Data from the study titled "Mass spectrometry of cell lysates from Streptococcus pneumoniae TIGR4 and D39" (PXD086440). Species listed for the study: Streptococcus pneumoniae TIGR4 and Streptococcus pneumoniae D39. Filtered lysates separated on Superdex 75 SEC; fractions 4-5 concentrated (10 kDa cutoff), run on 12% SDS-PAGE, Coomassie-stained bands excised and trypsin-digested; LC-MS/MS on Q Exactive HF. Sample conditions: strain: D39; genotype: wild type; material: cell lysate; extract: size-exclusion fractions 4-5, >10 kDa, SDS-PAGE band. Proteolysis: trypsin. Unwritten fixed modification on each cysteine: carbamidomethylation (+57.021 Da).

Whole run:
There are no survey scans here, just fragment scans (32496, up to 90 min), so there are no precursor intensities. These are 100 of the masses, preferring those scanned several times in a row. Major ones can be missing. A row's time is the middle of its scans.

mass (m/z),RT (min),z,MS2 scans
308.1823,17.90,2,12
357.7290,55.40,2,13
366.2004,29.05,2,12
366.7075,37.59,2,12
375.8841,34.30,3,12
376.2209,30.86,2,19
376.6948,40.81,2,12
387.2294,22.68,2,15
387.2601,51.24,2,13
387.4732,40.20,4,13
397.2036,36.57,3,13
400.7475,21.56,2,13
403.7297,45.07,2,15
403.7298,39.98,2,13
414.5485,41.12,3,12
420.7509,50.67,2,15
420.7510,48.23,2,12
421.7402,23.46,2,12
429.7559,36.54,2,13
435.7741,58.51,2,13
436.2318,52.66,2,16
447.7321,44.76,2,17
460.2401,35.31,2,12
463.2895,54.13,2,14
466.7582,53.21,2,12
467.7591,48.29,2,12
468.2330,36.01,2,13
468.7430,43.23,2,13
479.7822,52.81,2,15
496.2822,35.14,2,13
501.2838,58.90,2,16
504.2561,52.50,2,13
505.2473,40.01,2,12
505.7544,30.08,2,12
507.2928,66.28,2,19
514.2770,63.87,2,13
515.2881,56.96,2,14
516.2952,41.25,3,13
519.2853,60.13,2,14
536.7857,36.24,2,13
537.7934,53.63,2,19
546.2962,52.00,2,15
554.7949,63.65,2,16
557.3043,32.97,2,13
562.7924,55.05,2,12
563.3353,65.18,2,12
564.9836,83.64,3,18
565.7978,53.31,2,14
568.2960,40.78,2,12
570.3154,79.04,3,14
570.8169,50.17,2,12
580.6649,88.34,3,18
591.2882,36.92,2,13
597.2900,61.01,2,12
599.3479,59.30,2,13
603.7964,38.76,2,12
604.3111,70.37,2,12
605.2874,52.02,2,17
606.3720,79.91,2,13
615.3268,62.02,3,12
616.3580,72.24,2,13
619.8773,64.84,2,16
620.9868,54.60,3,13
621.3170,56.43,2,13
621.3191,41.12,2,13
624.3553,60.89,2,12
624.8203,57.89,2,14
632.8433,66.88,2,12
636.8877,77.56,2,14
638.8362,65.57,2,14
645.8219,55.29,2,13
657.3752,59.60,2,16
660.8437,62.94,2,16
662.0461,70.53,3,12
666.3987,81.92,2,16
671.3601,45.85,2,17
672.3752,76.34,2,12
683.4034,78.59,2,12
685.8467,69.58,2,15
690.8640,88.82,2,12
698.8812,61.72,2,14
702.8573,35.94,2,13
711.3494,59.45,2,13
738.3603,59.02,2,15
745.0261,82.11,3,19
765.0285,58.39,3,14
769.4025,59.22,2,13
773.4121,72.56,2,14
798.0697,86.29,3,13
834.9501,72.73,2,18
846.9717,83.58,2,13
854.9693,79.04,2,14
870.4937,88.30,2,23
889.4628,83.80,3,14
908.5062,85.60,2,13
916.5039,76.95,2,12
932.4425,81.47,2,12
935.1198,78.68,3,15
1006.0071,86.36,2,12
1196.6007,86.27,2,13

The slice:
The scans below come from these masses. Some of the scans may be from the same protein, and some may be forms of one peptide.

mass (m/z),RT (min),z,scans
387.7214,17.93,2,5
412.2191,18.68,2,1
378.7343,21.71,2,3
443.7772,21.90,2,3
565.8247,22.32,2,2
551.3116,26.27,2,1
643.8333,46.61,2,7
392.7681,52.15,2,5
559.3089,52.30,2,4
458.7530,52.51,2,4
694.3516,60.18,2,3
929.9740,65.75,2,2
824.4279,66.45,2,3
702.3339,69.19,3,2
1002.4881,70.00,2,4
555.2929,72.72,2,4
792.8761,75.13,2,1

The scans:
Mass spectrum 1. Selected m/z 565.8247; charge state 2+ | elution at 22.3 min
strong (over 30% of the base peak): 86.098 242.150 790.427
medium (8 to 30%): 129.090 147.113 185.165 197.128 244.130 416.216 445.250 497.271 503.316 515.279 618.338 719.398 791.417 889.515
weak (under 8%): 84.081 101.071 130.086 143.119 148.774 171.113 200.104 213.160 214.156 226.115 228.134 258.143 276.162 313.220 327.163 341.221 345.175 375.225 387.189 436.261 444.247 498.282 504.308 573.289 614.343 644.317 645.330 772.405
Annotated peaks: 147.11 y1 +K, 375.23 y3 +VE, 503.32 y4 +K, 618.34 y5 +D, 719.40 y6 +T, 790.43 y7 +A, 889.52 y8 +V, 445.25 y8(2+), 242.15 b3 +GAL, 341.22 b4 +V, 130.09 y1-NH3, 258.14 y2-H2O, 772.41 y7-H2O, 101.07 a2, 214.16 a3, 143.12 int(VA-CO), 171.11 int(VA), 185.17 int(LV-CO), 213.16 int(LV), 244.13 int(DK), 345.18 int(TDK), 387.19 int(VATD), 416.22 int(ATDK), 444.25 int(TDKV), 84.08 Imm-K-NH3, 86.10 Imm-L/I
Plausible peptides:
* GALVATDKVEK, 99%
Protein: Leucine--tRNA ligase (leuS, Q97SS0)

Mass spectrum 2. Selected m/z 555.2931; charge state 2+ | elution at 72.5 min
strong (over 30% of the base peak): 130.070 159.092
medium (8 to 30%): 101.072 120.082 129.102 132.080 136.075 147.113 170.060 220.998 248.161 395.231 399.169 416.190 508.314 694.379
Annotated peaks: 147.11 y1 +K, 248.16 y2 +T, 395.23 y3 +F, 508.31 y4 +I, 694.38 y5 +W, 416.19 b3 +WTQ, 129.10 y1-H2O, 399.17 b3-NH3, 101.07 Imm-Q, 120.08 Imm-F, 159.09 Imm-W
Plausible peptides:
* WTQWIFTK, 99%
Protein: Leucine--tRNA ligase (leuS, Q97SS0)

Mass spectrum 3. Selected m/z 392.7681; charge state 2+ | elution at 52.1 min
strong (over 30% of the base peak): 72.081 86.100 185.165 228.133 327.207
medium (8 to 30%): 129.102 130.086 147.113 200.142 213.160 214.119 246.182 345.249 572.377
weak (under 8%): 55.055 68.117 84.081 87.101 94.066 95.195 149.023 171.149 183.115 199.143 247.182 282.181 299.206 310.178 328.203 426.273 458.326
Annotated peaks: 147.11 y1 +K, 246.18 y2 +V, 345.25 y3 +V, 572.38 y5 +NI, 213.16 b2 +LV, 327.21 b3 +N, 129.10 y1-H2O, 130.09 y1-NH3, 310.18 b3-NH3, 185.17 a2, 299.21 a3, 171.15 int(VV-CO), 199.14 int(VV), 214.12 int(VN), 228.13 int(NI), 426.27 int(VNIV), 72.08 Imm-V, 84.08 Imm-K-NH3
Plausible peptides:
* LVNIVVK, 98%
Protein: Leucine--tRNA ligase (leuS, Q97SS0)

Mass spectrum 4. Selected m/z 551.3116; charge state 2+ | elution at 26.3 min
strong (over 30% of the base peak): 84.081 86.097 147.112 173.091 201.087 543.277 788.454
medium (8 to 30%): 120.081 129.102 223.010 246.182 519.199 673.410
Annotated peaks: 147.11 y1 +K, 246.18 y2 +V, 788.45 y7, 201.09 b2 +AE, 129.10 y1-H2O, 173.09 a2, 84.08 Imm-K-NH3, 86.10 Imm-L/I
Plausible peptides:
* AEIDGKEIVK, 90%
Protein: Leucine--tRNA ligase (leuS, Q97SS0)

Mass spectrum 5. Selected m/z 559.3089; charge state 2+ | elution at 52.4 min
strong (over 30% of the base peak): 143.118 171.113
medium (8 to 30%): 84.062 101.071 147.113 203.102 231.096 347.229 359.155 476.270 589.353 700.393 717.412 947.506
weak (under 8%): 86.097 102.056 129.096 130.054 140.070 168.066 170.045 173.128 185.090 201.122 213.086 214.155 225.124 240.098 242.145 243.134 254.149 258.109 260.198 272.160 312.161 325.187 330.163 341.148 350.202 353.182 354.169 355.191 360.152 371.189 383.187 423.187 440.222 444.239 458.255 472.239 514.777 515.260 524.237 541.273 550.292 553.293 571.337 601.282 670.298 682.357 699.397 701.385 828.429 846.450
Annotated peaks: 147.11 y1 +K, 260.20 y2 +L, 347.23 y3 +S, 476.27 y4 +E, 589.35 y5 +I, 717.41 y6 +Q, 846.45 y7 +E, 947.51 y8 +T, 171.11 b2 +AV, 272.16 b3 +T, 699.40 y6-H2O, 700.39 y6-NH3, 350.20 y6-H2O(2+), 254.15 b3-H2O, 143.12 a2, 173.13 int(VT-CO), 201.12 int(VT), 203.10 int(TE-CO), 213.09 int(TE-H2O), 225.12 int(IE-H2O), 231.10 int(TE), 240.10 int(EQ-H2O), 243.13 int(IE), 258.11 int(EQ), 330.16 int(VTE), 353.18 int(EQI-H2O), 359.16 int(TEQ), 371.19 int(EQI), 472.24 int(TEQI), 86.10 Imm-L/I, 101.07 Imm-Q, 102.06 Imm-E
Plausible peptides:
* AVTEQIESLK, 99%
Protein: Leucine--tRNA ligase (leuS, Q97SS0)

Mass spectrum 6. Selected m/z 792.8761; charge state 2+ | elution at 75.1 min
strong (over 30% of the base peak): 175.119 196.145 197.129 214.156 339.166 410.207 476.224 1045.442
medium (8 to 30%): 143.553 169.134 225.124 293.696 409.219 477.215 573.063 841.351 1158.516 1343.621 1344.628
Annotated peaks: 175.12 y1 +R, 476.22 y3 +WD, 841.35 y6 +SYD, 1045.44 y8 +GF, 1158.52 y9 +L, 1343.62 y11 +NA, 225.12 b2-NH3, 339.17 b3-NH3, 409.22 b4-H2O, 410.21 b4-NH3, 214.16 a2, 1344.63 y11 13C
Plausible peptides:
* QINALGFSYDWDR, 99%
Protein: Leucine--tRNA ligase (leuS, Q97SS0)

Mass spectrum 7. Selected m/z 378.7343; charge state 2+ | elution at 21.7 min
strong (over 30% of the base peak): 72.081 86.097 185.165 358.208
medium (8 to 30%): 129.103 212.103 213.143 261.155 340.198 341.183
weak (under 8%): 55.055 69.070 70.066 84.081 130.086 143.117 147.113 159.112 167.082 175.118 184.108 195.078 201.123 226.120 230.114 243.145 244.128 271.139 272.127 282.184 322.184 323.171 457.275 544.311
Annotated peaks: 147.11 y1 +K, 261.16 y2 +N, 358.21 y3 +P, 457.28 y4 +V, 544.31 y5 +S, 129.10 y1-H2O, 130.09 y1-NH3, 243.15 y2-H2O, 244.13 y2-NH3, 340.20 y3-H2O, 341.18 y3-NH3, 282.18 b3-H2O, 185.17 a2, 184.11 int(PN-CO), 201.12 int(IS), 212.10 int(PN), 70.07 Imm-P, 72.08 Imm-V, 84.08 Imm-K-NH3, 86.10 Imm-L/I
Plausible peptides:
* VISVPNK, 99%
Protein: a variant or close relative of Leucine--tRNA ligase (leuS, Q97SS0)

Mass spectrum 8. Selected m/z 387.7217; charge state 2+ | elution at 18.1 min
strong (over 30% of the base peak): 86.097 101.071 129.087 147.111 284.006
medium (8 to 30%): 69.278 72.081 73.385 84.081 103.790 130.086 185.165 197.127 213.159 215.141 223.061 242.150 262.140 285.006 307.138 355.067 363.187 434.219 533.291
Relative to scan 1, this peptide measures about 356.21 Da lighter. Recurring here: that scan's b3 and y1. Moved by the same mass: scan 1's y5 to 262.14 (y2 here), y6 to 363.19 (y3 here), y7 to 434.22 (y4 here).
Annotated peaks: 147.11 y1 +K, 262.14 y2 +D, 363.19 y3 +T, 434.22 y4 +A, 533.29 y5 +V, 242.15 b3 +GAL, 130.09 y1-NH3, 101.07 a2, 185.17 int(LV-CO), 213.16 int(LV), 72.08 Imm-V, 84.08 Imm-K-NH3, 86.10 Imm-L/I
Plausible peptides:
* GALVATDK, 99%
Protein: Leucine--tRNA ligase (leuS, Q97SS0)

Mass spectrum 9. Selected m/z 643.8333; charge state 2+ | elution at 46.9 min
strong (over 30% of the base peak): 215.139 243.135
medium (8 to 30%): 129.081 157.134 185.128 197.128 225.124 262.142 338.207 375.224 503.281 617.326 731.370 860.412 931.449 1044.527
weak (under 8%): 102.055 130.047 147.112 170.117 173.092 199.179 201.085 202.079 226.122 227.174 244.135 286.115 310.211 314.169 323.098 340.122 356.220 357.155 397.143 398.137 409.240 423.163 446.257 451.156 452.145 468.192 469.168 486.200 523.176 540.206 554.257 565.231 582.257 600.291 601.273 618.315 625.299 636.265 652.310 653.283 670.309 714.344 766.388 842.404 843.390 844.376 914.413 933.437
Annotated peaks: 147.11 y1 +K, 262.14 y2 +D, 375.22 y3 +L, 446.26 y4 +A, 503.28 y5 +G, 617.33 y6 +N, 731.37 y7 +N, 860.41 y8 +E, 931.45 y9 +A, 1044.53 y10 +L, 243.14 b2 +EI, 356.22 b3 +L, 600.29 y6-NH3, 714.34 y7-NH3, 842.40 y8-H2O, 843.39 y8-NH3, 914.41 y9-NH3, 225.12 b2-H2O, 338.21 b3-H2O, 409.24 b4-H2O, 766.39 b7-H2O, 102.06 a1, 215.14 a2, 157.13 int(LA-CO), 173.09 int(AE-CO), 185.13 int(LA), 199.18 int(IL-CO), 201.09 int(AE), 227.17 int(IL), 286.12 int(NNG), 314.17 int(LAE), 357.16 int(NNGA)
Plausible peptides:
* EILAENNGALDK, 50%
* EIIAENNGALDK, 50%
Protein: Leucine--tRNA ligase (leuS, Q97SS0)

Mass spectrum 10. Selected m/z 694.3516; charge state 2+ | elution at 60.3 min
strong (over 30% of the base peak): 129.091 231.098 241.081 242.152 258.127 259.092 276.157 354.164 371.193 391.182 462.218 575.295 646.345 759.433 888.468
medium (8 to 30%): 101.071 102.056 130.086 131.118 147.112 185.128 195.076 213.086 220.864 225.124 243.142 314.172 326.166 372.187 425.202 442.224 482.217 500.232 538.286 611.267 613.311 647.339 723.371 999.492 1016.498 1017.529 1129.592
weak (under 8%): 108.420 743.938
Annotated peaks: 147.11 y1 +K, 276.16 y2 +E, 391.18 y3 +D, 462.22 y4 +A, 575.30 y5 +L, 646.35 y6 +A, 759.43 y7 +I, 888.47 y8 +E, 1129.59 y10 +LQ, 259.09 b2 +EE, 500.23 b4 +LQ, 130.09 y1-NH3, 999.49 y9-NH3, 241.08 b2-H2O, 354.16 b3-H2O, 482.22 b4-H2O, 611.27 b5-H2O, 102.06 a1, 231.10 a2, 185.13 int(IA), 314.17 int(EIA), 371.19 int(ELQ), 101.07 Imm-Q
Plausible peptides:
* EELQEIALADEK, 99%
Protein: Leucine--tRNA ligase (leuS, Q97SS0)

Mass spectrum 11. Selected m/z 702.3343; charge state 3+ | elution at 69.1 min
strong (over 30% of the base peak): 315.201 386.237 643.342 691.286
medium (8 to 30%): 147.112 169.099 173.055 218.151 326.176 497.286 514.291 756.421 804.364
Annotated peaks: 147.11 y1 +K, 218.15 y2 +A, 315.20 y3 +P, 386.24 y4 +A, 514.29 y5 +Q, 643.34 y6 +E, 756.42 y7 +L, 173.06 b2 +DG, 691.29 b6, 804.36 b7 +I
Plausible peptides:
* DGSFFHIETGEELEQAPAK, 99%
Protein: a variant or close relative of Leucine--tRNA ligase (leuS, Q97SS0)

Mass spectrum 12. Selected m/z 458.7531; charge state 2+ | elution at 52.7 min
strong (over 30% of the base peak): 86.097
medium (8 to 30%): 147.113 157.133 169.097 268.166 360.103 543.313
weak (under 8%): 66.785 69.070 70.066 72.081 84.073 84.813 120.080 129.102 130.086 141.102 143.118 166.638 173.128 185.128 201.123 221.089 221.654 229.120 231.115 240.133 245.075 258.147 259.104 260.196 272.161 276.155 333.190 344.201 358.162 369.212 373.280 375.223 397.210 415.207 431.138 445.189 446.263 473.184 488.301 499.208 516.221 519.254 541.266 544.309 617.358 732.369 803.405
Annotated peaks: 147.11 y1 +K, 260.20 y2 +L, 373.28 y3 +L, 488.30 y4 +D, 617.36 y5 +E, 732.37 y6 +D, 803.41 y7 +A, 185.13 b2 +LA, 129.10 y1-H2O, 130.09 y1-NH3, 157.13 a2, 272.16 a3, 201.12 int(DL-CO), 229.12 int(DL), 245.08 int(DE), 358.16 int(EDL), 360.10 int(DED), 431.14 int(ADED), 473.18 int(DEDL), 86.10 Imm-L/I
Plausible peptides:
* LADEDLLK, 50%
* LADEDLIK, 50%
Protein: Leucine--tRNA ligase (leuS, Q97SS0)

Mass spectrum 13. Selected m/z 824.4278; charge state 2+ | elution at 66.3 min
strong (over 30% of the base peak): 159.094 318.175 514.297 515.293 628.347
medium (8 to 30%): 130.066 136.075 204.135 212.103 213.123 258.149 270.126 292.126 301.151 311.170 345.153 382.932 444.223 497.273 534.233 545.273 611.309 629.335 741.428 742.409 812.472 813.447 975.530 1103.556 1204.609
Annotated peaks: 204.14 y2 +GK, 318.18 y3 +N, 514.30 y5 +PV, 628.35 y6 +N, 741.43 y7 +I, 812.47 y8 +A, 975.53 y9 +Y, 1204.61 y12 +TGA, 258.15 b3 +TGV, 444.22 b4 +W, 545.27 b5 +T, 301.15 y3-NH3, 497.27 y5-NH3, 611.31 y6-NH3, 212.10 int(NP), 311.17 int(NPV), 136.08 Imm-Y, 159.09 Imm-W
Plausible peptides:
* TGVWTGAYAINPVNGK, 99%
Protein: Leucine--tRNA ligase (leuS, Q97SS0)

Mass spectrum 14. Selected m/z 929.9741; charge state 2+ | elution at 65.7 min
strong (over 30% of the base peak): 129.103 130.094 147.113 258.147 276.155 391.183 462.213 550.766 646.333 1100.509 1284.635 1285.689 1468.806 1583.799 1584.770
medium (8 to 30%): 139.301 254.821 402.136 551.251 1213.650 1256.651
Against scan 10, the neutral mass is about 471.25 Da heavier. Shared peaks include that scan's y1, y2, y3, y4 and y6.
Annotated peaks: 147.11 y1 +K, 276.16 y2 +E, 391.18 y3 +D, 462.21 y4 +A, 646.33 y6 +AL, 1100.51 b9, 550.77 b9(2+), 1284.64 b11 +IA, 1583.80 b14 +LAD, 129.10 y1-H2O, 258.15 y2-H2O, 1256.65 a11
Plausible peptides:
* DLSREELQEIALADEK, 90%
Protein: Leucine--tRNA ligase (leuS, Q97SS0)

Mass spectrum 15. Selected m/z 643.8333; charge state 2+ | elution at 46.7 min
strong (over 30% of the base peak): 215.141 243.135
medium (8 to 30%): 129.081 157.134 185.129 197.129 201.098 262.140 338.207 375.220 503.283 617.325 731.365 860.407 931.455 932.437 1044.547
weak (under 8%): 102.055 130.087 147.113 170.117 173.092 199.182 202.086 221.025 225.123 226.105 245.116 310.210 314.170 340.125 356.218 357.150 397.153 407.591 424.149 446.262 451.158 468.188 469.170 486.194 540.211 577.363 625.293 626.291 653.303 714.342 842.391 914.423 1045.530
Annotated peaks: 147.11 y1 +K, 262.14 y2 +D, 375.22 y3 +L, 446.26 y4 +A, 503.28 y5 +G, 617.33 y6 +N, 731.37 y7 +N, 860.41 y8 +E, 931.46 y9 +A, 1044.55 y10 +L, 243.14 b2 +EI, 356.22 b3 +L, 130.09 y1-NH3, 245.12 y2-NH3, 714.34 y7-NH3, 842.39 y8-H2O, 914.42 y9-NH3, 225.12 b2-H2O, 338.21 b3-H2O, 102.06 a1, 215.14 a2, 157.13 int(LA-CO), 185.13 int(LA), 314.17 int(LAE), 357.15 int(NNGA)
Plausible peptides:
* EILAENNGALDK, 50%
* EIIAENNGALDK, 50%
Protein: Leucine--tRNA ligase (leuS, Q97SS0)

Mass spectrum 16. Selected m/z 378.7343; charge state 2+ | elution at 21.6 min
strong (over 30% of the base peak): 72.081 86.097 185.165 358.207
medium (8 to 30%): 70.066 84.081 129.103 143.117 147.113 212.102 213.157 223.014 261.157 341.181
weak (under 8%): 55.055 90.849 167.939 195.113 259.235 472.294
The same precursor as scan 7 and at about the same time. Shared peaks include scan 7's y1, y2 and y3.
Annotated peaks: 147.11 y1 +K, 261.16 y2 +N, 358.21 y3 +P, 213.16 b2 +VI, 129.10 y1-H2O, 341.18 y3-NH3, 185.17 a2, 212.10 int(PN), 70.07 Imm-P, 72.08 Imm-V, 84.08 Imm-K-NH3, 86.10 Imm-L/I
Plausible peptides:
* VISVPNK, 85%
Protein: a variant or close relative of Leucine--tRNA ligase (leuS, Q97SS0)

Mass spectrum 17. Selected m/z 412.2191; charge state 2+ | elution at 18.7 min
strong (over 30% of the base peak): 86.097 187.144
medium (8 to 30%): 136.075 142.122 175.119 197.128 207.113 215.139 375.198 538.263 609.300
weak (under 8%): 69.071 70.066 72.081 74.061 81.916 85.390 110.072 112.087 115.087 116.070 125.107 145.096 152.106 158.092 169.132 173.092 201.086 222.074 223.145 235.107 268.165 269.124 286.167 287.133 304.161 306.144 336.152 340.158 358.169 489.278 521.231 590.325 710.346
Annotated peaks: 175.12 y1 +R, 304.16 y2 +E, 375.20 y3 +A, 538.26 y4 +Y, 609.30 y5 +A, 710.35 y6 +T, 215.14 b2 +IT, 158.09 y1-NH3, 287.13 y2-NH3, 358.17 y3-NH3, 521.23 y4-NH3, 197.13 b2-H2O, 268.17 b3-H2O, 187.14 a2, 145.10 int(TA-CO), 173.09 int(TA), 201.09 int(AE), 207.11 int(AY-CO), 235.11 int(AY), 306.14 int(AYA), 336.15 int(TAY), 74.06 Imm-T, 86.10 Imm-L/I, 112.09 Imm-R-NH3, 136.08 Imm-Y
Plausible peptides:
* ITAYAER, 99%
Protein: Leucine--tRNA ligase (leuS, Q97SS0)

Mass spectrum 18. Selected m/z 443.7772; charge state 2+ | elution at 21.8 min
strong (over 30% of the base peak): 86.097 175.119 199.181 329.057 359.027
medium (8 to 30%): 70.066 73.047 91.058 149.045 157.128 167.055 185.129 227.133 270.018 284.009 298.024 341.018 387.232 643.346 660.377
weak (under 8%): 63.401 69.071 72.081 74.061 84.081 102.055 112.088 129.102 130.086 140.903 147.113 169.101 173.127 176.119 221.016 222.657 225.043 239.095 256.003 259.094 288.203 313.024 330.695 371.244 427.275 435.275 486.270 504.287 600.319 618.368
Annotated peaks: no ion series assigned
Plausible peptides: unidentified

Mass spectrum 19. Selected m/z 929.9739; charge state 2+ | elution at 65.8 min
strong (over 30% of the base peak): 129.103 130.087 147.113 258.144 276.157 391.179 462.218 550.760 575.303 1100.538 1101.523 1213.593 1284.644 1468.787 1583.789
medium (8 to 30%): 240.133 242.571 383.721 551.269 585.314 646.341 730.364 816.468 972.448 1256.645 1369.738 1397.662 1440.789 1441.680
The same precursor as scan 14 and at about the same time. Shared peaks include that scan's b9(2+), b11, b14, y1, y2, y3, y4 and y6.
Annotated peaks: 147.11 y1 +K, 276.16 y2 +E, 391.18 y3 +D, 462.22 y4 +A, 575.30 y5 +L, 646.34 y6 +A, 1100.54 b9, 550.76 b9(2+), 1213.59 b10 +I, 1284.64 b11 +A, 1468.79 b13 +LA, 1583.79 b14 +D, 129.10 y1-H2O, 130.09 y1-NH3, 258.14 y2-H2O, 1256.65 a11
Plausible peptides:
* DLSREELQEIALADEK, 90%
Protein: Leucine--tRNA ligase (leuS, Q97SS0)

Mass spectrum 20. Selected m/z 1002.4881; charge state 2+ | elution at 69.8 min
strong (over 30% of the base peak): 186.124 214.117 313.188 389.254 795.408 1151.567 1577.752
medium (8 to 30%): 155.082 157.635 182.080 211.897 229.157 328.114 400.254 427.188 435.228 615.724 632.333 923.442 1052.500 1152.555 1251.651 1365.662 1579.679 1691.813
Annotated peaks: 389.25 y3 +TLR, 632.33 y6 +GAD, 795.41 y7 +Y, 923.44 y8 +Q, 1052.50 y9 +E, 1151.57 y10 +V, 1365.66 y12 +DV, 1577.75 y14 +PD, 1691.81 y15 +N, 214.12 b2 +NV, 313.19 b3 +V, 186.12 a2, 328.11 int(PDD)
Plausible peptides:
* NVVNPDDVVEQYGADTLR, 99%
Protein: Leucine--tRNA ligase (leuS, Q97SS0)

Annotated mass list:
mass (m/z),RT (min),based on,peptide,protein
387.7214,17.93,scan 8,GALVATDK,leuS
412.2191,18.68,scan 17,ITAYAER,leuS
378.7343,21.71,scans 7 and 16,VISVPNK,a variant or close relative of leuS
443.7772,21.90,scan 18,not assigned,-
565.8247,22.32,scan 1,GALVATDKVEK,leuS
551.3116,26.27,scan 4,AEIDGKEIVK,leuS
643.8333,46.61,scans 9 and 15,EILAENNGALDK (I or L uncertain),leuS
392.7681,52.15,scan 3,LVNIVVK,leuS
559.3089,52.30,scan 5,AVTEQIESLK,leuS
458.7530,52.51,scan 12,LADEDLLK (I or L uncertain),leuS
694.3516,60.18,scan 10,EELQEIALADEK,leuS
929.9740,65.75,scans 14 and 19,DLSREELQEIALADEK,leuS
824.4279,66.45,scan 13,TGVWTGAYAINPVNGK,leuS
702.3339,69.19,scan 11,DGSFFHIETGEELEQAPAK,a variant or close relative of leuS
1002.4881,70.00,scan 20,NVVNPDDVVEQYGADTLR,leuS
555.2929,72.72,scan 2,WTQWIFTK,leuS
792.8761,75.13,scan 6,QINALGFSYDWDR,leuS

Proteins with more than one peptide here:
- Scans 1, 2, 3, 4, 5, 6, 7, 8, 9, 10, 11, 12, 13, 14, 15, 16, 17, 19 and 20: 16 peptides of Leucine--tRNA ligase (leuS, Q97SS0) or of its close relatives.